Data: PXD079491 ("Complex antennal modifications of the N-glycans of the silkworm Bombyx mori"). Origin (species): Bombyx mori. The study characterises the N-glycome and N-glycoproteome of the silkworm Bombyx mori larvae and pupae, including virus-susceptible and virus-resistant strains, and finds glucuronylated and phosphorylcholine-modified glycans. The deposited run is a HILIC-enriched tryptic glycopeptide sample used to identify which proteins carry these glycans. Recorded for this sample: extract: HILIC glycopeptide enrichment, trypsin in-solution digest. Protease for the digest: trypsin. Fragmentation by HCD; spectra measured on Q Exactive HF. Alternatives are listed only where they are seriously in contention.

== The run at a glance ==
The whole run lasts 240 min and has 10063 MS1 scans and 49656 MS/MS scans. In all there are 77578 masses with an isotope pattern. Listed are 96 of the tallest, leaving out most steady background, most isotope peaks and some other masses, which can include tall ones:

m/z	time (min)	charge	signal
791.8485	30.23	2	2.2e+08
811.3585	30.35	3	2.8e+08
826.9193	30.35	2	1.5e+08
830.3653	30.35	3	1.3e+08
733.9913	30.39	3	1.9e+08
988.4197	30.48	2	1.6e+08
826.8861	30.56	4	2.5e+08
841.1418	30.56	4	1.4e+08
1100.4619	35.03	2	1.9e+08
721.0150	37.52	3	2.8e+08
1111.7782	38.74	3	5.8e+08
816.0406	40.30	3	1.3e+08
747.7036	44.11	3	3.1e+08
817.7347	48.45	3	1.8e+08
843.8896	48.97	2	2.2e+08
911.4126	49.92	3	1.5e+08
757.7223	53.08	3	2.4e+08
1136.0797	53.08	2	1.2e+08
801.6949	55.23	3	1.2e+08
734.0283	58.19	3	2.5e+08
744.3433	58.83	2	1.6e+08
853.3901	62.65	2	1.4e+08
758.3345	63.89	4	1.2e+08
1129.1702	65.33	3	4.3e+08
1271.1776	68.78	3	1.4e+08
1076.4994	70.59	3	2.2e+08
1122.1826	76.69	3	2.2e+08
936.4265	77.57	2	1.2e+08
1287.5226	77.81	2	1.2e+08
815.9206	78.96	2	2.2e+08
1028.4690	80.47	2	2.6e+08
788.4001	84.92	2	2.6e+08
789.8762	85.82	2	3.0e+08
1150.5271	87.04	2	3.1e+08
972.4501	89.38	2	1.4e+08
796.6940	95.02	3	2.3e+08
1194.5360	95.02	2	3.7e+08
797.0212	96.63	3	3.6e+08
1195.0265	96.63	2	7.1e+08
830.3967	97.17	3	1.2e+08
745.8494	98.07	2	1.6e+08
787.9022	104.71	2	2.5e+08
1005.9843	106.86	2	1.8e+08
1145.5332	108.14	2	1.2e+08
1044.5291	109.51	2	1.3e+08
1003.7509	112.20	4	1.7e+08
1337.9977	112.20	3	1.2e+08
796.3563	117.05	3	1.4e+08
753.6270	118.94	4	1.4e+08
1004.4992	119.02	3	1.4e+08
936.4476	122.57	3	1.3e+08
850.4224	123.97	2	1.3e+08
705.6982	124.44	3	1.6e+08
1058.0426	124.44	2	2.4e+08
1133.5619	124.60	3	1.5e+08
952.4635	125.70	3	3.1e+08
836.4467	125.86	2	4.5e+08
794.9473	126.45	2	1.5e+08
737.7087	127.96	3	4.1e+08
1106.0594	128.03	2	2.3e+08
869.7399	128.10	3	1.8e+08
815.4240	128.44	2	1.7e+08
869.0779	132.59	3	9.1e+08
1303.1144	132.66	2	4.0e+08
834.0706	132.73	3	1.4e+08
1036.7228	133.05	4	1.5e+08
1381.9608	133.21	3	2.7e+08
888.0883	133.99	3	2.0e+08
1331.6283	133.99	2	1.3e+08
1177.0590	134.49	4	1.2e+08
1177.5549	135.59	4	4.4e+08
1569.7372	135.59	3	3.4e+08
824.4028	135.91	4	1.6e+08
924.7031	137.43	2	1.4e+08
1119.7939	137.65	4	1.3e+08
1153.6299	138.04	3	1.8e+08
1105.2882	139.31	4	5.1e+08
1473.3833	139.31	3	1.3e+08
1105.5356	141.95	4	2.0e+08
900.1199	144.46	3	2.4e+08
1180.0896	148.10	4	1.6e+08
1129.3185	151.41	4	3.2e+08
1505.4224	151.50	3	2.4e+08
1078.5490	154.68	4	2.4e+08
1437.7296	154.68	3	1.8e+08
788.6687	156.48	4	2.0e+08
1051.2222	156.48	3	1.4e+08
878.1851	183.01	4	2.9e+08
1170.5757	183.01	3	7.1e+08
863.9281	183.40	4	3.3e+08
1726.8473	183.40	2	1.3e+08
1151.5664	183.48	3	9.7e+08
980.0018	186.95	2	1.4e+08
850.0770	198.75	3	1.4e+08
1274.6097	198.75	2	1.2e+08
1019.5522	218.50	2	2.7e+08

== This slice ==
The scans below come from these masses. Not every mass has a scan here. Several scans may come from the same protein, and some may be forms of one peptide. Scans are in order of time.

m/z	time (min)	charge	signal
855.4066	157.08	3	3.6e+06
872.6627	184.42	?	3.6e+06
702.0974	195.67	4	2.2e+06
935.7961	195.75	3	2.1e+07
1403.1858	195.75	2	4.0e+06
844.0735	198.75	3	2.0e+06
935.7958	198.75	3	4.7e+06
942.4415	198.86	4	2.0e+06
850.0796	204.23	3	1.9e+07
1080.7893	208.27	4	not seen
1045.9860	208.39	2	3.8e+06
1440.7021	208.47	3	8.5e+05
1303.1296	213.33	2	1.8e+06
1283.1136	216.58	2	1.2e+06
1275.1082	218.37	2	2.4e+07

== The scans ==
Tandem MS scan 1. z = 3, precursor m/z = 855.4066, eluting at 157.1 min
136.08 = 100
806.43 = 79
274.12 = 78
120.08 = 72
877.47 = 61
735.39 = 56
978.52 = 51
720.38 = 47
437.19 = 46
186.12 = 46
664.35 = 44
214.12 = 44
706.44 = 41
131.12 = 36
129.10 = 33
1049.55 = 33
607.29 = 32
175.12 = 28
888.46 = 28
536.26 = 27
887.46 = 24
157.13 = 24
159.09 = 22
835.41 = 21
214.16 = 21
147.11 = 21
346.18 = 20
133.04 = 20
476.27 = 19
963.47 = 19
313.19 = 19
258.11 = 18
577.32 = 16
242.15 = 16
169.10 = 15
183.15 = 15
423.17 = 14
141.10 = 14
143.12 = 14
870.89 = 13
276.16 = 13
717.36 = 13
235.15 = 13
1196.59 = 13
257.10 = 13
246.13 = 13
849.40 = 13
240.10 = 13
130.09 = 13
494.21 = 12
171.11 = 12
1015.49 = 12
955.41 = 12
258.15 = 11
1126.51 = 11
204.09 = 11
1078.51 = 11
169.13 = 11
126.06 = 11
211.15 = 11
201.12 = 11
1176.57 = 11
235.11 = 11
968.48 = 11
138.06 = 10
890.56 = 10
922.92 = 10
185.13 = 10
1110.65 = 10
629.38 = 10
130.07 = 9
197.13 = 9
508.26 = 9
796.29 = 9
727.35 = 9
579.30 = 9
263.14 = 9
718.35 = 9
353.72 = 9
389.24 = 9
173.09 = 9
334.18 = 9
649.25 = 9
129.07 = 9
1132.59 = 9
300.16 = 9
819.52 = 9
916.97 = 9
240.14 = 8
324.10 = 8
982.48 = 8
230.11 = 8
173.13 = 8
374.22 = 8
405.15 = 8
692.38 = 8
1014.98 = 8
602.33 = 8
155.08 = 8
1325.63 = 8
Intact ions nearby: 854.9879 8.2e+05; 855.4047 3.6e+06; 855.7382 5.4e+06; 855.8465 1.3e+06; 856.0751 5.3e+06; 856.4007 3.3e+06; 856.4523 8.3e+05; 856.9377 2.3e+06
Annotated peaks:
| m/z | ion |
|---|---|
| 147.11 | y1 +K |
| 276.16 | y2 +E |
| 389.24 | y3 +L |
| 476.27 | y4 +S |
| 577.32 | y5 +T |
| 664.35 | y6 +S |
| 735.39 | y7 +A |
| 806.43 | y8 +A |
| 877.47 | y9 +A |
| 978.52 | y10 +T |
| 1049.55 | y11 +A |
| 1196.59 | y12 +M[Oxidation] |
| 1325.63 | y13 +E |
| 727.35 | y14^2 +Q |
| 922.92 | y17^2 +DFE |
| 1014.98 | y19^2 +AL |
| 274.12 | b2 +LC[Carbamidomethyl] |
| 437.19 | b3 +Y |
| 536.26 | b4 +V |
| 607.29 | b5 +A |
| 720.38 | b6 +L |
| 835.41 | b7 +D |
| 982.48 | b8 +F |
| 129.10 | y1-H2O |
| 130.09 | y1-NH3 |
| 258.15 | y2-H2O |
| 1132.59 | y12-CH4SO |
| 246.13 | a2 |
| 508.26 | a4 |
| 579.30 | a5 |
| 692.38 | a6 |
| 849.40 | prec-H2O^3 |
| 143.12 | int VA-CO |
| 155.08 | int AT-H2O |
| 157.13 | int AL-CO |
| 171.11 | int VA |
| 173.09 | int AT |
| 173.13 | int SL-CO |
| 185.13 | int AL |
| 201.12 | int SL |
| 214.12 | int AAA |
| 230.11 | int AAS |
| 235.15 | int YV-CO |
| 240.10 | int EQ-H2O |
| 258.11 | int EQ |
| 263.14 | int YV |
| 300.16 | int ALD |
| 324.10 | int C[Carbamidomethyl]Y |
| 334.18 | int YVA |
| 405.15 | int QEM[Oxidation] |
| 423.17 | int C[Carbamidomethyl]YV |
| 494.21 | int C[Carbamidomethyl]YVA |
| 120.08 | F immonium |
| 133.04 | C(cam) immonium |
| 136.08 | Y immonium |
Best match: LC[Carbamidomethyl]YVALDFEQEM[Oxidation]ATAAASTSLEK
Match confidence: 99%
Source protein: Actin, muscle-type A1 (P07836)

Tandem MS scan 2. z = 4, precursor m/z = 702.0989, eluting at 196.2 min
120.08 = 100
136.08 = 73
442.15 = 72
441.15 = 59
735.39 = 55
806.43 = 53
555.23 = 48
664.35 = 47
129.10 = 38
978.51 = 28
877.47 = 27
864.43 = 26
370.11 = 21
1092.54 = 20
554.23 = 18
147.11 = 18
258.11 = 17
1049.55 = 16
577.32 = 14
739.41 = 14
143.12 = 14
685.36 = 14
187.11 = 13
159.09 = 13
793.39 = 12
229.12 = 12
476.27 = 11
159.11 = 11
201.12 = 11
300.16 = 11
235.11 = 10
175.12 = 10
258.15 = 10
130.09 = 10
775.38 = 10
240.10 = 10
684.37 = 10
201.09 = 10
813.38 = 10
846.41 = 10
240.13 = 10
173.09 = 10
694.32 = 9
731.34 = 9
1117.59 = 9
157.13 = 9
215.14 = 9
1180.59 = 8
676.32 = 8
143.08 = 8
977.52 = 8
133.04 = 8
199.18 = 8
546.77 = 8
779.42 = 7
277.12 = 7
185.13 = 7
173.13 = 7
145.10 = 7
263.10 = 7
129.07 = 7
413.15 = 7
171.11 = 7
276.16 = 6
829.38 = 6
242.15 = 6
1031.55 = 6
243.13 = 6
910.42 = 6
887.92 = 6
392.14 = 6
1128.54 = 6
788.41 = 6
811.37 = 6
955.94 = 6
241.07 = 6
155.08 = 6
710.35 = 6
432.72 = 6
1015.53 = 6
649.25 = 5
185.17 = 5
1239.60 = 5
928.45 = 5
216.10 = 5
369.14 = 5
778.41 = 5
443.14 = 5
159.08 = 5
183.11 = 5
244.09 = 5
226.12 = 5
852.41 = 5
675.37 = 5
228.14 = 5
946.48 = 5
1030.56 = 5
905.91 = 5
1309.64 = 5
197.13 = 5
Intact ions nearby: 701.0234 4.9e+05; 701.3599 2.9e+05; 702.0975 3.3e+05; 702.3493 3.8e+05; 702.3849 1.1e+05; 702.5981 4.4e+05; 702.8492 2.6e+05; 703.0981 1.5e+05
Relative to scan 1, this peptide measures about 241.17 Da heavier. Shared peaks include that scan's y4, y5, y6, y7, y8, y9, y10 and y11.
Annotated peaks:
| m/z | ion |
|---|---|
| 147.11 | y1 +K |
| 276.16 | y2 +E |
| 476.27 | y4 +SL |
| 577.32 | y5 +T |
| 664.35 | y6 +S |
| 735.39 | y7 +A |
| 806.43 | y8 +A |
| 877.47 | y9 +A |
| 978.51 | y10 +T |
| 1049.55 | y11 +A |
| 1180.59 | y12 +M |
| 1309.64 | y13 +E |
| 258.15 | b2 +EK |
| 694.32 | b5 +LC[Carbamidomethyl]Y |
| 793.39 | b6 +V |
| 864.43 | b7 +A |
| 432.72 | b7^2 |
| 977.52 | b8 +L |
| 1092.54 | b9 +D |
| 546.77 | b9^2 |
| 1239.60 | b10 +F |
| 813.38 | b13^2 +EQE |
| 129.10 | y1-H2O |
| 130.09 | y1-NH3 |
| 1031.55 | y11-H2O |
| 710.35 | y14-H2O^2 |
| 240.13 | b2-H2O |
| 676.32 | b5-H2O |
| 775.38 | b6-H2O |
| 846.41 | b7-H2O |
| 905.91 | b15-NH3^2 |
| 955.94 | b16-H2O^2 |
| 143.08 | int AA |
| 143.12 | int VA-CO |
| 145.10 | int AT-CO |
| 155.08 | int AT-H2O |
| 157.13 | int AL-CO |
| 159.08 | int AS |
| 171.11 | int VA |
| 173.09 | int AT |
| 173.13 | int SL-CO |
| 183.11 | int SL-H2O |
| 185.13 | int AL |
| 201.12 | int SL |
| 215.14 | int LE-CO |
| 229.12 | int LD |
| 235.11 | int DF-CO |
| 240.10 | int EQ-H2O |
| 243.13 | int LE |
| 258.11 | int EQ |
| 263.10 | int DF |
| 277.12 | int FE |
| 300.16 | int ALD |
| 392.14 | int DFE |
| 120.08 | F immonium |
| 133.04 | C(cam) immonium |
| 136.08 | Y immonium |
Best match: EKLC[Carbamidomethyl]YVALDFEQEMATAAASTSLEK
Match confidence: 99%
Source protein: Actin, muscle-type A1 (P07836)

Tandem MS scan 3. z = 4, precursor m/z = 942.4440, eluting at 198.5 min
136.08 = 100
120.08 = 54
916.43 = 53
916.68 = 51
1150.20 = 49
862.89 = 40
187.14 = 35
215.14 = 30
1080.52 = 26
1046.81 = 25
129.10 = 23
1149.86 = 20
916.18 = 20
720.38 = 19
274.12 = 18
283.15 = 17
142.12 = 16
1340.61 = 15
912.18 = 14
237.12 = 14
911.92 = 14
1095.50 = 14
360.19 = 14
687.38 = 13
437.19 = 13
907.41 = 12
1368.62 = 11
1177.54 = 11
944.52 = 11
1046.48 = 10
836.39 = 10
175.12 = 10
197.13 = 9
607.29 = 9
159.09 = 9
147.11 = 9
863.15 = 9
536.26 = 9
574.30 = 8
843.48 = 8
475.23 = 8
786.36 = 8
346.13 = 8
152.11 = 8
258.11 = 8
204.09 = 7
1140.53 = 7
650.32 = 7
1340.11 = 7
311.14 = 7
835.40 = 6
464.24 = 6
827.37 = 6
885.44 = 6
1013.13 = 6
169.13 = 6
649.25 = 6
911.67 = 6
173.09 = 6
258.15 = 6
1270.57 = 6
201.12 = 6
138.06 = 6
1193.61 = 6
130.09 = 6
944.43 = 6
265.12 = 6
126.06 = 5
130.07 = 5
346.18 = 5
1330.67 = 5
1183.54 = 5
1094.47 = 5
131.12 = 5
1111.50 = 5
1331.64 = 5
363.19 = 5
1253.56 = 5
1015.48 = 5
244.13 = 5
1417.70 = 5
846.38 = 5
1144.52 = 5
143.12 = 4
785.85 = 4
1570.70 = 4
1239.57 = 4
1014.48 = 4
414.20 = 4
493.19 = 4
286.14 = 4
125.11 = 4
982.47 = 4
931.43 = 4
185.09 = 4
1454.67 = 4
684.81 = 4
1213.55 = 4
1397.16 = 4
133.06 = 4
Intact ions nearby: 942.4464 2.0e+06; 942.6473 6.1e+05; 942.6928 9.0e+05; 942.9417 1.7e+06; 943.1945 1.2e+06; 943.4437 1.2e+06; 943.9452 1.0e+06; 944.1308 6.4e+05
Compared with scan 1, this peptide measures about 1202.55 Da heavier. The peaks in common include that scan's b2, b3, b4, b5, b6, b7 and b8.
Annotated peaks:
| m/z | ion |
|---|---|
| 274.12 | b2 +LC[Carbamidomethyl] |
| 437.19 | b3 +Y |
| 536.26 | b4 +V |
| 607.29 | b5 +A |
| 720.38 | b6 +L |
| 835.40 | b7 +D |
| 982.47 | b8 +F |
| 1239.57 | b10 +EQ |
| 1368.62 | b11 +E |
| 1570.70 | b13 +MA |
| 215.14 | y2-H2O |
| 244.13 | int ATA |
| 120.08 | F immonium |
| 136.08 | Y immonium |
Best match: LC[Carbamidomethyl]YVALDFEQEMATAAASTSLEKSYELP[Oxidation]DGQVIT
Match confidence: 80%
Not ruled out: LC[Carbamidomethyl]YVALDFEQEM[Oxidation]ATAAASTSLEKSYELPDGQVIT, probability 10%
Source protein: Actin, muscle-type A1 (P07836)

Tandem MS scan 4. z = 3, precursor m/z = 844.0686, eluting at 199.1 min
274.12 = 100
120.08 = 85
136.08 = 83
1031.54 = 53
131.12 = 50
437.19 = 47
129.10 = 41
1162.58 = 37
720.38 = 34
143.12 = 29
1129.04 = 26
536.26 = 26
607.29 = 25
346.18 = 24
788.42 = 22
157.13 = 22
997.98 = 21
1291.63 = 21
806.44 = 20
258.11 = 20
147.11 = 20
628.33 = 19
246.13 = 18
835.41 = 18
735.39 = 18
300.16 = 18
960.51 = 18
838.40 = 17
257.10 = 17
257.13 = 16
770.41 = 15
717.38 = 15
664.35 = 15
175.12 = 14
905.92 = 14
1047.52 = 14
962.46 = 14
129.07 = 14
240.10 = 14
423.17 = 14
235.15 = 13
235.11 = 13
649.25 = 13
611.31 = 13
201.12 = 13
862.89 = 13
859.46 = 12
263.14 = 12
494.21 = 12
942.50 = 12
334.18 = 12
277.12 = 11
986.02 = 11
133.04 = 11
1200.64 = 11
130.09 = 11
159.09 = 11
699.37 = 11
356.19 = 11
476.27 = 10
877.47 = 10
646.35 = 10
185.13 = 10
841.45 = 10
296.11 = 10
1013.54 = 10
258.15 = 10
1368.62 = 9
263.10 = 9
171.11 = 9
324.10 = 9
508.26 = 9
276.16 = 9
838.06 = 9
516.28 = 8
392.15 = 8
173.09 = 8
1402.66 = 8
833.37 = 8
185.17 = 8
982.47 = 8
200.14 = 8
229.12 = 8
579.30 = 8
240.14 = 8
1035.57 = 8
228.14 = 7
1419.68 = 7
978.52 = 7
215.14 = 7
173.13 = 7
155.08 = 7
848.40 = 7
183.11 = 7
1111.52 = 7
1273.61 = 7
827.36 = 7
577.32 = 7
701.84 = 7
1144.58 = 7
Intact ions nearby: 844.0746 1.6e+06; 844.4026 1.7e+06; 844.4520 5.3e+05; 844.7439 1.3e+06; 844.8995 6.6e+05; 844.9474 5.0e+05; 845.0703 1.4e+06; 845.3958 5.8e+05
Relative to scan 1, the neutral mass is about 34.01 Da lighter. Recurring here: scan 1's y1, y2, y4, y5, y6, y7, y8 and y9. Moved by the same mass, divided by the ion's charge: scan 1's y12 to 1162.58, y13 to 1291.63, y17^2 to 905.92, y19^2 to 997.98.
Annotated peaks:
| m/z | ion |
|---|---|
| 147.11 | y1 +K |
| 276.16 | y2 +E |
| 476.27 | y4 +SL |
| 577.32 | y5 +T |
| 664.35 | y6 +S |
| 735.39 | y7 +A |
| 806.44 | y8 +A |
| 877.47 | y9 +A |
| 960.51 | y10 +T[Dehydrated] |
| 1031.54 | y11 +A |
| 516.28 | y11^2 |
| 1162.58 | y12 +M |
| 1291.63 | y13 +E |
| 1419.68 | y14 +Q |
| 848.40 | y16^2 +FE |
| 905.92 | y17^2 +D |
| 962.46 | y18^2 +L |
| 997.98 | y19^2 +A |
| 1047.52 | y20^2 +V |
| 1129.04 | y21^2 +Y |
| 274.12 | b2 +LC[Carbamidomethyl] |
| 437.19 | b3 +Y |
| 536.26 | b4 +V |
| 607.29 | b5 +A |
| 720.38 | b6 +L |
| 835.41 | b7 +D |
| 982.47 | b8 +F |
| 1111.52 | b9 +E |
| 1368.62 | b11 +QE |
| 129.10 | y1-H2O |
| 130.09 | y1-NH3 |
| 258.15 | y2-H2O |
| 646.35 | y6-H2O |
| 717.38 | y7-H2O |
| 788.42 | y8-H2O |
| 859.46 | y9-H2O |
| 942.50 | y10-H2O |
| 1013.54 | y11-H2O |
| 1144.58 | y12-H2O |
| 1273.61 | y13-H2O |
| 1402.66 | y14-NH3 |
| 701.84 | y14-NH3^2 |
| 246.13 | a2 |
| 508.26 | a4 |
| 579.30 | a5 |
| 838.06 | prec-H2O^3 |
| 838.40 | prec-NH3^3 |
| 143.12 | int VA-CO |
| 155.08 | int AT[Dehydrated] |
| 157.13 | int AL-CO |
| 171.11 | int VA |
| 173.13 | int SL-CO |
| 183.11 | int SL-H2O |
| 185.13 | int AL |
| 201.12 | int SL |
| 229.12 | int LD |
| 235.11 | int DF-CO |
| 235.15 | int YV-CO |
| 240.10 | int EQ-H2O |
| 258.11 | int EQ |
| 263.10 | int DF |
| 263.14 | int YV |
| 277.12 | int FE |
| 296.11 | int C[Carbamidomethyl]Y-CO |
| 300.16 | int ALD |
| 324.10 | int C[Carbamidomethyl]Y |
| 334.18 | int YVA |
| 392.15 | int DFE |
| 423.17 | int C[Carbamidomethyl]YV |
| 494.21 | int C[Carbamidomethyl]YVA |
| 120.08 | F immonium |
| 133.04 | C(cam) immonium |
| 136.08 | Y immonium |
Best match: LC[Carbamidomethyl]YVALDFEQEMAT[Dehydrated]AAASTSLEK
Match confidence: 70%
Not ruled out: LC[Carbamidomethyl]YVALDFEQEMATAAAS[Dehydrated]TSLEK, probability 5%
Source protein: Actin, muscle-type A1 (P07836), if the peptide is right

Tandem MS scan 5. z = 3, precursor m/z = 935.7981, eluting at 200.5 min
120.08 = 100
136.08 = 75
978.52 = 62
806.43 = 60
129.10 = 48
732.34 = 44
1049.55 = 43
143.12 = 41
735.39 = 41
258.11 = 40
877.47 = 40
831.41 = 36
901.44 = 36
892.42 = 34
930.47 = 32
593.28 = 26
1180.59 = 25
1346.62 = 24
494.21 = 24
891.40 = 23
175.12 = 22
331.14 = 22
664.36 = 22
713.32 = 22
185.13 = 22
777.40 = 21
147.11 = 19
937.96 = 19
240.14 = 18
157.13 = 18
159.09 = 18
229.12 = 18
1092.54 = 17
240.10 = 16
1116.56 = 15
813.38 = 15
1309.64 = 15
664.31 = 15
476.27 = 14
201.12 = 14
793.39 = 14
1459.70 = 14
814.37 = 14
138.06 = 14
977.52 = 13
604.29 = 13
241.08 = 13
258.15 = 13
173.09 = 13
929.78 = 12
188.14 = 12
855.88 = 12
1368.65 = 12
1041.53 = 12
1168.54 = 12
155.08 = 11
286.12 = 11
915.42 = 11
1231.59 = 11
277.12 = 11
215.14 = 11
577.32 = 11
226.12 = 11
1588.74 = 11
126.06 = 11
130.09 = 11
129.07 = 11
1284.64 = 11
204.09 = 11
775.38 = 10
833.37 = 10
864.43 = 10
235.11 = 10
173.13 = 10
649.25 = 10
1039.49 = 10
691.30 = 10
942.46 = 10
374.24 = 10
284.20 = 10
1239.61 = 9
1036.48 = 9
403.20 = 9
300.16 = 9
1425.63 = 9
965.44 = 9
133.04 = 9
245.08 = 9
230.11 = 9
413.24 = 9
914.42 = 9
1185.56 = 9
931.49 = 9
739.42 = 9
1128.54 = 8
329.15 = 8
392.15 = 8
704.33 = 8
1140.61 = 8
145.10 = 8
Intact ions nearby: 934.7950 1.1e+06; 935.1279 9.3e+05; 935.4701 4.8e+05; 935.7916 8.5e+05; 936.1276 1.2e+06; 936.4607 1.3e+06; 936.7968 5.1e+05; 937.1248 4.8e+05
The same neutral mass as scan 2, at another charge, but 4 min later. Recurring here: that scan's y6, y7, y8, y9, y10, y11, y12 and y13.
Annotated peaks:
| m/z | ion |
|---|---|
| 147.11 | y1 +K |
| 476.27 | y4 +SLE |
| 577.32 | y5 +T |
| 664.36 | y6 +S |
| 735.39 | y7 +A |
| 806.43 | y8 +A |
| 877.47 | y9 +A |
| 978.52 | y10 +T |
| 1049.55 | y11 +A |
| 1180.59 | y12 +M |
| 1309.64 | y13 +E |
| 258.15 | b2 +EK |
| 793.39 | b6 |
| 864.43 | b7 +A |
| 977.52 | b8 +L |
| 1092.54 | b9 +D |
| 1239.61 | b10 +F |
| 1368.65 | b11 +E |
| 813.38 | b13^2 +QE |
| 914.42 | b15^2 +MA |
| 129.10 | y1-H2O |
| 130.09 | y1-NH3 |
| 240.14 | b2-H2O |
| 775.38 | b6-H2O |
| 929.78 | prec-H2O^3 |
| 230.11 | int AAS |
| 284.20 | int VAL |
| 300.16 | int ALD |
| 392.15 | int DFE |
| 494.21 | int C[Carbamidomethyl]YVA |
| 120.08 | F immonium |
| 133.04 | C(cam) immonium |
| 136.08 | Y immonium |
Best match: EKLC[Carbamidomethyl]YVALDFEQEMATAAASTSLEK
Match confidence: 99%
Source protein: Actin, muscle-type A1 (P07836)

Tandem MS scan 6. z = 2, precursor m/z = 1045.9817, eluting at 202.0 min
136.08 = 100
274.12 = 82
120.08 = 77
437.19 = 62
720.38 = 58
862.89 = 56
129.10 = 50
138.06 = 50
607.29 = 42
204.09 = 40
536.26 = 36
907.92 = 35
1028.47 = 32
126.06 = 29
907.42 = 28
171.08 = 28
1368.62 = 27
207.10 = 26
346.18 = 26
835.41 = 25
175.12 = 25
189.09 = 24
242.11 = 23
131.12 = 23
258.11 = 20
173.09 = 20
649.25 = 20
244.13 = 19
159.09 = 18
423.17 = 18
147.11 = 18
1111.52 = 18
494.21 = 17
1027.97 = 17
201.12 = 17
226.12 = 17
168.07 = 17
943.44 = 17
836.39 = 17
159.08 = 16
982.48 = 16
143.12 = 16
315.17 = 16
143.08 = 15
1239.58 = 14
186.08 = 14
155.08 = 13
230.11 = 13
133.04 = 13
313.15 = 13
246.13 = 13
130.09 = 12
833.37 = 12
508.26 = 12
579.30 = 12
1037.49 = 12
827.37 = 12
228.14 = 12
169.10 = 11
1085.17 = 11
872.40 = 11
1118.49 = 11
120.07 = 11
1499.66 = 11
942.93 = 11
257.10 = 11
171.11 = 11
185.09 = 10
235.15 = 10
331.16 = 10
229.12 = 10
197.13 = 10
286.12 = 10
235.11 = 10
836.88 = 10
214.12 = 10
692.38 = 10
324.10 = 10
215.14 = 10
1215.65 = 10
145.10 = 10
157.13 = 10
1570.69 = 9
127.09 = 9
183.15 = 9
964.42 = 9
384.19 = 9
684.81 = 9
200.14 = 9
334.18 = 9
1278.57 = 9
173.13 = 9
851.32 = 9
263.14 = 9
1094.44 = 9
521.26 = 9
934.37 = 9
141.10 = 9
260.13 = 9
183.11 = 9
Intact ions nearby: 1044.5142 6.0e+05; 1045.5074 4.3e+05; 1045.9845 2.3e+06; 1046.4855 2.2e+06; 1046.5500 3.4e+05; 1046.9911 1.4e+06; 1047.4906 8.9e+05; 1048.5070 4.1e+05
Against scan 1, this peptide measures about 473.25 Da lighter. The peaks in common include scan 1's b2, b3, b4, b5, b6, b7 and b8.
Annotated peaks:
| m/z | ion |
|---|---|
| 120.07 | y1 +T |
| 207.10 | y2 +S |
| 521.26 | y6 |
| 274.12 | b2 +LC[Carbamidomethyl] |
| 437.19 | b3 +Y |
| 536.26 | b4 +V |
| 607.29 | b5 +A |
| 720.38 | b6 +L |
| 835.41 | b7 +D |
| 982.48 | b8 +F |
| 1111.52 | b9 +E |
| 1239.58 | b10 +Q |
| 1368.62 | b11 +E |
| 1499.66 | b12 +M |
| 1570.69 | b13 +A |
| 189.09 | y2-H2O |
| 260.13 | y3-H2O |
| 331.16 | y4-H2O |
| 246.13 | a2 |
| 508.26 | a4 |
| 579.30 | a5 |
| 692.38 | a6 |
| 214.12 | int AAA |
| 226.12 | int ATA-H2O |
| 230.11 | int AAS |
| 244.13 | int ATA |
| 315.17 | int ATAA |
| 334.18 | int YVA |
| 423.17 | int C[Carbamidomethyl]YV |
| 494.21 | int C[Carbamidomethyl]YVA |
| 120.08 | F immonium |
| 133.04 | C(cam) immonium |
| 136.08 | Y immonium |
Best match: LC[Carbamidomethyl]YVALDFEQEMATAAAST
Match confidence: 99%
Source protein: Actin, muscle-type A1 (P07836)

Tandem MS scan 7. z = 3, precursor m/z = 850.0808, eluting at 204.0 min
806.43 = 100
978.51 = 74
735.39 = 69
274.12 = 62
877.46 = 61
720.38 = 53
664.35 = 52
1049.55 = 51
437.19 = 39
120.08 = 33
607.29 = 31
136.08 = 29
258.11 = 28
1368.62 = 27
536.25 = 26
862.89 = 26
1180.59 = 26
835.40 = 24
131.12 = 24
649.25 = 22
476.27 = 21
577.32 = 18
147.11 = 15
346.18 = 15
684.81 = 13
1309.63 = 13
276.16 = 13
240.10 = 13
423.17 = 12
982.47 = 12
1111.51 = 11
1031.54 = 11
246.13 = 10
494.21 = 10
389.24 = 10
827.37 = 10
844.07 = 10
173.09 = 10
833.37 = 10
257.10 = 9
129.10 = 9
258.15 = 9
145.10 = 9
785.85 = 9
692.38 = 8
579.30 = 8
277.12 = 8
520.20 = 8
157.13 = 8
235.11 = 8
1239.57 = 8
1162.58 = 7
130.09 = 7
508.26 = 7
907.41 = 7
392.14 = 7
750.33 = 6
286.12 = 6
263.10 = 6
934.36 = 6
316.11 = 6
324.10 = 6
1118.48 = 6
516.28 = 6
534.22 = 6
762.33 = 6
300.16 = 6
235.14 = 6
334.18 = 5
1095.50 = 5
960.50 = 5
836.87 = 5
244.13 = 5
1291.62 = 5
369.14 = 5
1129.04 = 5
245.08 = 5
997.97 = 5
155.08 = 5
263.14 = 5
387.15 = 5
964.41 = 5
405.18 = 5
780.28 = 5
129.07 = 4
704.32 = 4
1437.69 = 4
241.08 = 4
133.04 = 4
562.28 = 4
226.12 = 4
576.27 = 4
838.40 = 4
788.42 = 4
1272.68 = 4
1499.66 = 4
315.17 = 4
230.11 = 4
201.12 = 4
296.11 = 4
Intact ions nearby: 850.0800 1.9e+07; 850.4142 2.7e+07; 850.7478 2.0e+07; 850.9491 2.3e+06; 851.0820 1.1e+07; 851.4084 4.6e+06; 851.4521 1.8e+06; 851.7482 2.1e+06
Against scan 1, this peptide measures about 15.98 Da lighter. Shared peaks include scan 1's y4, y5, y6, y7, y8, y9, y10 and y11. Moved by the same mass: scan 1's y12 to 1180.59, y13 to 1309.63.
Annotated peaks:
| m/z | ion |
|---|---|
| 147.11 | y1 +K |
| 276.16 | y2 +E |
| 389.24 | y3 +L |
| 476.27 | y4 +S |
| 577.32 | y5 +T |
| 664.35 | y6 +S |
| 735.39 | y7 +A |
| 806.43 | y8 +A |
| 877.46 | y9 +A |
| 978.51 | y10 +T |
| 1049.55 | y11 +A |
| 1180.59 | y12 +M |
| 1309.63 | y13 +E |
| 1437.69 | y14 +Q |
| 274.12 | b2 +LC[Carbamidomethyl] |
| 437.19 | b3 +Y |
| 536.25 | b4 +V |
| 607.29 | b5 +A |
| 720.38 | b6 +L |
| 835.40 | b7 +D |
| 982.47 | b8 +F |
| 1111.51 | b9 +E |
| 1239.57 | b10 +Q |
| 1368.62 | b11 +E |
| 1499.66 | b12 +M |
| 129.10 | y1-H2O |
| 130.09 | y1-NH3 |
| 258.15 | y2-H2O |
| 788.42 | y8-H2O |
| 960.50 | y10-H2O |
| 1031.54 | y11-H2O |
| 1162.58 | y12-H2O |
| 1291.62 | y13-H2O |
| 997.97 | y19-H2O^2 |
| 1129.04 | y21-H2O^2 |
| 246.13 | a2 |
| 508.26 | a4 |
| 579.30 | a5 |
| 692.38 | a6 |
| 844.07 | prec-H2O^3 |
| 145.10 | int AT-CO |
| 155.08 | int AT-H2O |
| 173.09 | int AT |
| 201.12 | int SL |
| 226.12 | int ATA-H2O |
| 230.11 | int AAS |
| 235.11 | int DF-CO |
| 235.14 | int YV-CO |
| 240.10 | int EQ-H2O |
| 244.13 | int ATA |
| 258.11 | int EQ |
| 263.10 | int DF |
| 263.14 | int YV |
| 277.12 | int FE |
| 296.11 | int C[Carbamidomethyl]Y-CO |
| 300.16 | int ALD |
| 315.17 | int ATAA |
| 324.10 | int C[Carbamidomethyl]Y |
| 334.18 | int YVA |
| 369.14 | int EQE-H2O |
| 387.15 | int EQE |
| 392.14 | int DFE |
| 405.18 | int FEQ |
| 423.17 | int C[Carbamidomethyl]YV |
| 494.21 | int C[Carbamidomethyl]YVA |
| 520.20 | int DFEQ |
| 534.22 | int FEQE |
| 120.08 | F immonium |
| 133.04 | C(cam) immonium |
| 136.08 | Y immonium |
Best match: LC[Carbamidomethyl]YVALDFEQEMATAAASTSLEK
Match confidence: 99%
Source protein: Actin, muscle-type A1 (P07836)

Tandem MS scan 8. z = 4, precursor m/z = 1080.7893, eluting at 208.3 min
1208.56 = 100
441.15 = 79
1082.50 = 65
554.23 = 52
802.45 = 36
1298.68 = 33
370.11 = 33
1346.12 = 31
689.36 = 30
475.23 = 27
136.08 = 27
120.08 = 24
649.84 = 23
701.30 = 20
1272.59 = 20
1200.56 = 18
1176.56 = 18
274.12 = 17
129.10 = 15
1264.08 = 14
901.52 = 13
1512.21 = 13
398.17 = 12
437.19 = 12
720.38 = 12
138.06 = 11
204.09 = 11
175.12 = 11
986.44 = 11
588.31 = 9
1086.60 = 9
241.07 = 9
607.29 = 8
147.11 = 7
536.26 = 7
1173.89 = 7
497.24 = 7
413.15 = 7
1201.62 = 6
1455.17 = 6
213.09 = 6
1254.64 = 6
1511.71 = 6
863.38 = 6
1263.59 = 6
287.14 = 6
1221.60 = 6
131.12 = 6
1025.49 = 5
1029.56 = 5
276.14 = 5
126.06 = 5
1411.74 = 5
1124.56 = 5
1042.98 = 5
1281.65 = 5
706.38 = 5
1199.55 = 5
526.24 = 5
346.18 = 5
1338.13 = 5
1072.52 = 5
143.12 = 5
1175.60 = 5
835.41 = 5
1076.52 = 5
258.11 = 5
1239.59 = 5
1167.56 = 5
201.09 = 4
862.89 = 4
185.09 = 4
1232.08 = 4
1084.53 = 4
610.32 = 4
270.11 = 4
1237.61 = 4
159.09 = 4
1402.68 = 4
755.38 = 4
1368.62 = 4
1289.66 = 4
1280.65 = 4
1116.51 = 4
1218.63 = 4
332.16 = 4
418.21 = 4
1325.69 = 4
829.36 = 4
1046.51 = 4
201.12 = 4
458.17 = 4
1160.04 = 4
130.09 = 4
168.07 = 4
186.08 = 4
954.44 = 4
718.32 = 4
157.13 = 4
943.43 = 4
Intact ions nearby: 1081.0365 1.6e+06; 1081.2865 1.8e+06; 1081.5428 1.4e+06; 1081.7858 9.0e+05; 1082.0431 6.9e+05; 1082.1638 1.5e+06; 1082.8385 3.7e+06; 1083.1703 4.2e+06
Relative to scan 7, the neutral mass is about 1771.91 Da heavier. Shared peaks include scan 7's b2, b3, b4, b5, b6, b7 and b11.
Annotated peaks:
| m/z | ion |
|---|---|
| 175.12 | y1 +R |
| 418.21 | y3 +NE |
| 475.23 | y4 +G |
| 588.31 | y5 +I |
| 689.36 | y6 +T |
| 802.45 | y7 +I |
| 901.52 | y8 +V |
| 1086.60 | y10 +GQ |
| 1201.62 | y11 +D |
| 1298.68 | y12 +P |
| 649.84 | y12^2 |
| 706.38 | y13^2 +L |
| 1218.63 | y22^2 |
| 1289.66 | y24^2 +AA |
| 274.12 | b2 +LC[Carbamidomethyl] |
| 437.19 | b3 +Y |
| 536.26 | b4 +V |
| 607.29 | b5 +A |
| 720.38 | b6 +L |
| 835.41 | b7 +D |
| 1368.62 | b11 |
| 1455.17 | b26^2 |
| 1511.71 | b27^2 +L |
| 287.14 | y2-NH3 |
| 1281.65 | y12-NH3 |
| 1076.52 | prec-NH3^4 |
| 270.11 | int PDG |
| 398.17 | int PDGQ |
| 497.24 | int PDGQV |
| 610.32 | int PDGQVI |
| 120.08 | F immonium |
| 136.08 | Y immonium |
| 1512.21 | b27^2 iso1 |
Best match: LC[Carbamidomethyl]YVALDFEQEMATAAASTSLEKSYELPDGQVITIGNER
Match confidence: 99%
Source protein: Actin, muscle-type A1 (P07836)

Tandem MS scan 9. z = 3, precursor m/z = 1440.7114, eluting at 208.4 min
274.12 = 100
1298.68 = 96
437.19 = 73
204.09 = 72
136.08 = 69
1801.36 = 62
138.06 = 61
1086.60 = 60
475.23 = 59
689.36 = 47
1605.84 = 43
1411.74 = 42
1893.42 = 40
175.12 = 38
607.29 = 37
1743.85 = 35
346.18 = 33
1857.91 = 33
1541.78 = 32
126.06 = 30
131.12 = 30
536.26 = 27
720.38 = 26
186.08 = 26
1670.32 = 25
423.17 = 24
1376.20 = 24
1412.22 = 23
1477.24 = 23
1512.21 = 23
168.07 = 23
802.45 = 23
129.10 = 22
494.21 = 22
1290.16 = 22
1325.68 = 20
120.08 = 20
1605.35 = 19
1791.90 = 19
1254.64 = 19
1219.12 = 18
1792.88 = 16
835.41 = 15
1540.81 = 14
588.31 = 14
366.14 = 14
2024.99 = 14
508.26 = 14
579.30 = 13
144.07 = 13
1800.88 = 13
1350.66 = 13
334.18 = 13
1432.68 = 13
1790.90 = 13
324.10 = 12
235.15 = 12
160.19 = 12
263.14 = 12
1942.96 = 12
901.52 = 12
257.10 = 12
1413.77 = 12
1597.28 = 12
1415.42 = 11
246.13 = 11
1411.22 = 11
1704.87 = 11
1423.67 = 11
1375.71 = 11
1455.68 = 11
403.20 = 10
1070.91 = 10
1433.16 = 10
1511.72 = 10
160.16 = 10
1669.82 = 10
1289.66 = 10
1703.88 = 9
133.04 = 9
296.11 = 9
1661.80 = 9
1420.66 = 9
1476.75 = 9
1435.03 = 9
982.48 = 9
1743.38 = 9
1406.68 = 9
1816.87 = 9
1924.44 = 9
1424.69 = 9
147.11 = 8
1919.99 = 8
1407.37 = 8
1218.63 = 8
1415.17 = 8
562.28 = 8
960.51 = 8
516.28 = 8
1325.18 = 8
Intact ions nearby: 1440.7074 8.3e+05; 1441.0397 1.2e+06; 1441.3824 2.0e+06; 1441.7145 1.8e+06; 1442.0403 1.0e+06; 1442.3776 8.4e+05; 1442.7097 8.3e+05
Same neutral mass as scan 8, in a different charge state and at about the same time. Shared peaks include that scan's y5, y6, y7, y8, y10, y12, y22^2 and y24^2.
Annotated peaks:
| m/z | ion |
|---|---|
| 175.12 | y1 +R |
| 475.23 | y4 +GNE |
| 588.31 | y5 +I |
| 689.36 | y6 +T |
| 802.45 | y7 +I |
| 901.52 | y8 +V |
| 1086.60 | y10 +GQ |
| 1298.68 | y12 +PD |
| 1540.81 | y14 +EL |
| 1703.88 | y15 +Y |
| 1790.90 | y16 +S |
| 1218.63 | y22^2 |
| 1289.66 | y24^2 +AA |
| 1325.18 | y25^2 +A |
| 1375.71 | y26^2 +T |
| 1411.22 | y27^2 +A |
| 1476.75 | y28^2 +M |
| 1669.82 | y31^2 +EQE |
| 274.12 | b2 +LC[Carbamidomethyl] |
| 437.19 | b3 +Y |
| 536.26 | b4 +V |
| 607.29 | b5 +A |
| 720.38 | b6 +L |
| 835.41 | b7 +D |
| 982.48 | b8 +F |
| 1511.72 | b27^2 |
| 246.13 | a2 |
| 508.26 | a4 |
| 579.30 | a5 |
| 1435.03 | prec-NH3^3 |
| 235.15 | int YV-CO |
| 263.14 | int YV |
| 296.11 | int C[Carbamidomethyl]Y-CO |
| 324.10 | int C[Carbamidomethyl]Y |
| 334.18 | int YVA |
| 423.17 | int C[Carbamidomethyl]YV |
| 494.21 | int C[Carbamidomethyl]YVA |
| 120.08 | F immonium |
| 133.04 | C(cam) immonium |
| 136.08 | Y immonium |
| 1219.12 | y22^2 iso1 |
| 1290.16 | y24^2 iso1 |
| 1325.68 | y25^2 iso1 |
| 1376.20 | y26^2 iso1 |
| 1477.24 | y28^2 iso1 |
| 1512.21 | b27^2 iso1 |
| 1670.32 | y31^2 iso1 |
| 1704.87 | y15 iso1 |
| 1791.90 | y16 iso1 |
Best match: LC[Carbamidomethyl]YVALDFEQEMATAAASTSLEKSYELPDGQVITIGNER
Match confidence: 99%
Source protein: Actin, muscle-type A1 (P07836)

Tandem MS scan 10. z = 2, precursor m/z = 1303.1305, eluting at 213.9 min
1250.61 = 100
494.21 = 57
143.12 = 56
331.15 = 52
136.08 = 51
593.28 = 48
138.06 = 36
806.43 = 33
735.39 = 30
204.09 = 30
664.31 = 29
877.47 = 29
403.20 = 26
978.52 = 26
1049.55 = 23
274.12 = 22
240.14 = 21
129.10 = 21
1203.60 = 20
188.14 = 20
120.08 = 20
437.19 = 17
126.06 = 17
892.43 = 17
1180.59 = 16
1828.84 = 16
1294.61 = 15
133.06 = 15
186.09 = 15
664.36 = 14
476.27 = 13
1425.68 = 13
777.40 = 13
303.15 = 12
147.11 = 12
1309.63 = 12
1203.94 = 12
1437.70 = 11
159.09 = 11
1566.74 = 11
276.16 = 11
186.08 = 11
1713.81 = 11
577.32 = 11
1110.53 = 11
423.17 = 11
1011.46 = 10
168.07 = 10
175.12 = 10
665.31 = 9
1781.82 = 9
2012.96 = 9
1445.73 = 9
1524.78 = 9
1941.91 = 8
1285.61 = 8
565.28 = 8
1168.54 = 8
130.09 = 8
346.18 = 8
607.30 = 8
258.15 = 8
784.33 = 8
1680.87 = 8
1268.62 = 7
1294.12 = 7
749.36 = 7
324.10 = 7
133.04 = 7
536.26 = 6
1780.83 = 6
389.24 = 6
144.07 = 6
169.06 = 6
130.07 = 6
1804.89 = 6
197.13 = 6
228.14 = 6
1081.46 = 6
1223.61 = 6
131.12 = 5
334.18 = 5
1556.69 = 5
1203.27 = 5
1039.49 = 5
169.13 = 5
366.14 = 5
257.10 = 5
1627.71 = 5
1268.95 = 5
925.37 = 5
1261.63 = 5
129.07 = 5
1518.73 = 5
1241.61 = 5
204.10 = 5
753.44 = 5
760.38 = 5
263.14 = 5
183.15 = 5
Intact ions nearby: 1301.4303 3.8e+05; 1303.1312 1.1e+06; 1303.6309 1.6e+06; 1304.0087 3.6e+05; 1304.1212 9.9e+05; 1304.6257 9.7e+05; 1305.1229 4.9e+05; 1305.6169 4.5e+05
Compared with scan 7, this peptide measures about 57.03 Da heavier. Recurring here: that scan's y7, y8, y9, y10, y11, y12, y13 and y14. Shifted by that mass: that scan's b2 to 331.15, b3 to 494.21, b4 to 593.28, b5 to 664.31, b6 to 777.40.
Annotated peaks:
| m/z | ion |
|---|---|
| 147.11 | y1 +K |
| 276.16 | y2 +E |
| 389.24 | y3 +L |
| 476.27 | y4 +S |
| 577.32 | y5 +T |
| 735.39 | y7 +AS |
| 806.43 | y8 +A |
| 877.47 | y9 +A |
| 978.52 | y10 +T |
| 1049.55 | y11 +A |
| 1180.59 | y12 +M |
| 1309.63 | y13 +E |
| 1437.70 | y14 +Q |
| 1566.74 | y15 +E |
| 1713.81 | y16 +F |
| 1828.84 | y17 +D |
| 1941.91 | y18 +L |
| 2012.96 | y19 +A |
| 331.15 | b2 +[Carbamidomethyl]-LC[Carbamidomethyl] |
| 494.21 | b3 +Y |
| 593.28 | b4 +V |
| 664.31 | b5 +A |
| 777.40 | b6 +L |
| 892.43 | b7 +D |
| 1039.49 | b8 +F |
| 1168.54 | b9 +E |
| 1556.69 | b12 +QEM |
| 1627.71 | b13 +A |
| 129.10 | y1-H2O |
| 130.09 | y1-NH3 |
| 258.15 | y2-H2O |
| 143.12 | a1 |
| 303.15 | a2 |
| 565.28 | a4 |
| 1294.12 | prec-H2O^2 |
| 1294.61 | prec-NH3^2 |
| 263.14 | int YV |
| 324.10 | int C[Carbamidomethyl]Y |
| 334.18 | int YVA |
| 423.17 | int C[Carbamidomethyl]YV |
| 120.08 | F immonium |
| 133.04 | C(cam) immonium |
| 136.08 | Y immonium |
Best match: [Carbamidomethyl]-LC[Carbamidomethyl]YVALDFEQEMATAAASTSLEK
Match confidence: 70%
Source protein: Actin, muscle-type A1 (P07836), if the peptide is right

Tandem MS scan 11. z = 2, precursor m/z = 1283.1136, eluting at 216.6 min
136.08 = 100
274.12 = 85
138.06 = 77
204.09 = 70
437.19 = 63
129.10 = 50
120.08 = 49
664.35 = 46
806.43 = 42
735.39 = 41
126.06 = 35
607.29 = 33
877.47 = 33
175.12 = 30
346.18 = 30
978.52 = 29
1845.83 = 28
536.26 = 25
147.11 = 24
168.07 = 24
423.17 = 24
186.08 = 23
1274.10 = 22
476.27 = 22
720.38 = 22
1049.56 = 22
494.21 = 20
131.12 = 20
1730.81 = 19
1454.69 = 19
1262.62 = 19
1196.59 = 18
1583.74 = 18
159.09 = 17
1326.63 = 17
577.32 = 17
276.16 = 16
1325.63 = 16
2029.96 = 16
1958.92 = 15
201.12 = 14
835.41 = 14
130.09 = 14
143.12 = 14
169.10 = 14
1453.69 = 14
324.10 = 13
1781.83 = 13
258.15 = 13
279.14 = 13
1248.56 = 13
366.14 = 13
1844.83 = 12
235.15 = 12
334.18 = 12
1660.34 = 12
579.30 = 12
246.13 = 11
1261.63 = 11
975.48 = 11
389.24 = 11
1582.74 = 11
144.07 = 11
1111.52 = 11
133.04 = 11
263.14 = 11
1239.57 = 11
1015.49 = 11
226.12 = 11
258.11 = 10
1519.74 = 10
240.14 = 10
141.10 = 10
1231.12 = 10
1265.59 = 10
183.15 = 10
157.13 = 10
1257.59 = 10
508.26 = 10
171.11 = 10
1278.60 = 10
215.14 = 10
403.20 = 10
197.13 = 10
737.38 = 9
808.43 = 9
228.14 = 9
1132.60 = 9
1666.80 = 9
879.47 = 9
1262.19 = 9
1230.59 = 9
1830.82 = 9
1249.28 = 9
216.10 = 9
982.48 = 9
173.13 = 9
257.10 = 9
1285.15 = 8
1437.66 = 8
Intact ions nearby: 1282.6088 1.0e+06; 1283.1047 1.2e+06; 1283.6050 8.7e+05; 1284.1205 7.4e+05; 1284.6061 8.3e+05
Annotated peaks:
| m/z | ion |
|---|---|
| 147.11 | y1 +K |
| 276.16 | y2 +E |
| 389.24 | y3 +L |
| 476.27 | y4 +S |
| 577.32 | y5 +T |
| 664.35 | y6 +S |
| 735.39 | y7 +A |
| 806.43 | y8 +A |
| 877.47 | y9 +A |
| 978.52 | y10 +T |
| 1049.56 | y11 +A |
| 1196.59 | y12 +M[Oxidation] |
| 1325.63 | y13 +E |
| 1453.69 | y14 +Q |
| 1582.74 | y15 +E |
| 1844.83 | y17 +DF |
| 274.12 | b2 +LC[Carbamidomethyl] |
| 437.19 | b3 +Y |
| 536.26 | b4 +V |
| 607.29 | b5 +A |
| 720.38 | b6 +L |
| 835.41 | b7 +D |
| 982.48 | b8 +F |
| 1111.52 | b9 +E |
| 1239.57 | b10 +Q |
| 129.10 | y1-H2O |
| 130.09 | y1-NH3 |
| 258.15 | y2-H2O |
| 1261.63 | y13-CH4SO |
| 246.13 | a2 |
| 508.26 | a4 |
| 579.30 | a5 |
| 1274.10 | prec-NH3^2 |
| 143.12 | int VA-CO |
| 171.11 | int VA |
| 173.13 | int SL-CO |
| 201.12 | int SL |
| 235.15 | int YV-CO |
| 258.11 | int EQ |
| 263.14 | int YV |
| 324.10 | int C[Carbamidomethyl]Y |
| 334.18 | int YVA |
| 423.17 | int C[Carbamidomethyl]YV |
| 494.21 | int C[Carbamidomethyl]YVA |
| 120.08 | F immonium |
| 133.04 | C(cam) immonium |
| 136.08 | Y immonium |
| 1326.63 | y13 iso1 |
| 1454.69 | y14 iso1 |
| 1583.74 | y15 iso1 |
| 1845.83 | y17 iso1 |
Best match: LC[Carbamidomethyl]YVALDFEQEM[Oxidation]ATAAASTSLEK at M+1
Match confidence: 75%
Not ruled out: LC[Carbamidomethyl]YVALDFEQ[Deamidated]EM[Oxidation]ATAAASTSLEK, probability 15%
Source protein: Actin, muscle-type A1 (P07836)

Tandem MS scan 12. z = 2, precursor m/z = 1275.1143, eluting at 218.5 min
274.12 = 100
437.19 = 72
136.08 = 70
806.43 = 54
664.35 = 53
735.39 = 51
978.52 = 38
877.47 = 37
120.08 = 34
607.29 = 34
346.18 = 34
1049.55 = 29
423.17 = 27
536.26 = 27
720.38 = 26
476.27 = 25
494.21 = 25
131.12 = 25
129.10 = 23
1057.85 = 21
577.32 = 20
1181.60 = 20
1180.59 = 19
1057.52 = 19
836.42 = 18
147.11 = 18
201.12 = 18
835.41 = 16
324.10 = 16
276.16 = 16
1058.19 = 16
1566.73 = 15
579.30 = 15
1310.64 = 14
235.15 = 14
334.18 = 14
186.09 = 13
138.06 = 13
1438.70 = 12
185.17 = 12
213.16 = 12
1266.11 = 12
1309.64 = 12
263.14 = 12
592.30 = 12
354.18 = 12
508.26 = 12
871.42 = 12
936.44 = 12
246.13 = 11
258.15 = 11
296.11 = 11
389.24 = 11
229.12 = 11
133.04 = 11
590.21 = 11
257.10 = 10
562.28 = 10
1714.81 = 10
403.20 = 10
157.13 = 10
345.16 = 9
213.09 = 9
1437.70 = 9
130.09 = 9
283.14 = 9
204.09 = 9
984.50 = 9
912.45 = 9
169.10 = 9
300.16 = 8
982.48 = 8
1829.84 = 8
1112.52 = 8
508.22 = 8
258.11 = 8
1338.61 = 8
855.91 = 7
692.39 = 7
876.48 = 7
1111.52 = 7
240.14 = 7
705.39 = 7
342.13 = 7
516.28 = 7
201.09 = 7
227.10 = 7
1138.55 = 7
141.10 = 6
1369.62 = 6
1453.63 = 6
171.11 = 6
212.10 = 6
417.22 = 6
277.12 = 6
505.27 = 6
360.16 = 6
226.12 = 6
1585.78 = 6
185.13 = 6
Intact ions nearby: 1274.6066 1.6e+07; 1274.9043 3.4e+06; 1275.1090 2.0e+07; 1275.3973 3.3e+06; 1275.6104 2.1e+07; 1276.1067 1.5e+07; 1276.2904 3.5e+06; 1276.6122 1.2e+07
Annotated peaks:
| m/z | ion |
|---|---|
| 147.11 | y1 +K |
| 276.16 | y2 +E |
| 389.24 | y3 +L |
| 476.27 | y4 +S |
| 577.32 | y5 +T |
| 664.35 | y6 +S |
| 735.39 | y7 +A |
| 806.43 | y8 +A |
| 877.47 | y9 +A |
| 978.52 | y10 +T |
| 1049.55 | y11 +A |
| 1180.59 | y12 +M |
| 1309.64 | y13 +E |
| 1437.70 | y14 +Q |
| 1566.73 | y15 +E |
| 274.12 | b2 +LC[Carbamidomethyl] |
| 437.19 | b3 +Y |
| 536.26 | b4 +V |
| 607.29 | b5 +A |
| 720.38 | b6 +L |
| 835.41 | b7 +D |
| 982.48 | b8 +F |
| 1111.52 | b9 +E |
| 129.10 | y1-H2O |
| 130.09 | y1-NH3 |
| 258.15 | y2-H2O |
| 246.13 | a2 |
| 508.26 | a4 |
| 579.30 | a5 |
| 692.39 | a6 |
| 1266.11 | prec-NH3^2 |
| 157.13 | int AL-CO |
| 171.11 | int VA |
| 185.13 | int AL |
| 201.12 | int SL |
| 229.12 | int LD |
| 235.15 | int YV-CO |
| 258.11 | int EQ |
| 263.14 | int YV |
| 277.12 | int FE |
| 296.11 | int C[Carbamidomethyl]Y-CO |
| 300.16 | int ALD |
| 324.10 | int C[Carbamidomethyl]Y |
| 334.18 | int YVA |
| 423.17 | int C[Carbamidomethyl]YV |
| 494.21 | int C[Carbamidomethyl]YVA |
| 120.08 | F immonium |
| 133.04 | C(cam) immonium |
| 136.08 | Y immonium |
| 836.42 | b7 iso1 |
| 1112.52 | b9 iso1 |
| 1181.60 | y12 iso1 |
| 1310.64 | y13 iso1 |
| 1438.70 | y14 iso1 |
Best match: LC[Carbamidomethyl]YVALDFEQEMATAAASTSLEK at M+1
Match confidence: 85%
Source protein: Actin, muscle-type A1 (P07836)

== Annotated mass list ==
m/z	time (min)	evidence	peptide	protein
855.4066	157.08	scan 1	LC[Carbamidomethyl]YVALDFEQEM[Oxidation]ATAAASTSLEK	Actin, muscle-type A1 (P07836)
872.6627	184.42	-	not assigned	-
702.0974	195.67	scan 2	EKLC[Carbamidomethyl]YVALDFEQEMATAAASTSLEK	Actin, muscle-type A1 (P07836)
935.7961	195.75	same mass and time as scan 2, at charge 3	EKLC[Carbamidomethyl]YVALDFEQEMATAAASTSLEK	Actin, muscle-type A1 (P07836)
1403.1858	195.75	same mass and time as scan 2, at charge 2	EKLC[Carbamidomethyl]YVALDFEQEMATAAASTSLEK	Actin, muscle-type A1 (P07836)
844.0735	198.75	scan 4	LC[Carbamidomethyl]YVALDFEQEMAT[Dehydrated]AAASTSLEK (uncertain)	Actin, muscle-type A1 (P07836), if the peptide is right
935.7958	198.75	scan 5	EKLC[Carbamidomethyl]YVALDFEQEMATAAASTSLEK	Actin, muscle-type A1 (P07836)
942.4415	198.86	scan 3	LC[Carbamidomethyl]YVALDFEQEMATAAASTSLEKSYELP[Oxidation]DGQVIT (site uncertain)	Actin, muscle-type A1 (P07836)
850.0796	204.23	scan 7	LC[Carbamidomethyl]YVALDFEQEMATAAASTSLEK	Actin, muscle-type A1 (P07836)
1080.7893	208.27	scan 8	LC[Carbamidomethyl]YVALDFEQEMATAAASTSLEKSYELPDGQVITIGNER	Actin, muscle-type A1 (P07836)
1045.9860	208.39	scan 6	LC[Carbamidomethyl]YVALDFEQEMATAAAST	Actin, muscle-type A1 (P07836)
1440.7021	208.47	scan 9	LC[Carbamidomethyl]YVALDFEQEMATAAASTSLEKSYELPDGQVITIGNER	Actin, muscle-type A1 (P07836)
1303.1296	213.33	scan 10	[Carbamidomethyl]-LC[Carbamidomethyl]YVALDFEQEMATAAASTSLEK (uncertain)	Actin, muscle-type A1 (P07836), if the peptide is right
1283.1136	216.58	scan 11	LC[Carbamidomethyl]YVALDFEQEM[Oxidation]ATAAASTSLEK at M+1 (uncertain)	Actin, muscle-type A1 (P07836)
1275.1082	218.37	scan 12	LC[Carbamidomethyl]YVALDFEQEMATAAASTSLEK at M+1	Actin, muscle-type A1 (P07836)

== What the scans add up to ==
- Scans 1, 2, 3, 5, 6, 7, 8, 9, 11 and 12: 5 peptides of Actin, muscle-type A1 (P07836). These scans cover residues 215-255 of its 376 residues. Scans 4 and 10 may belong here too.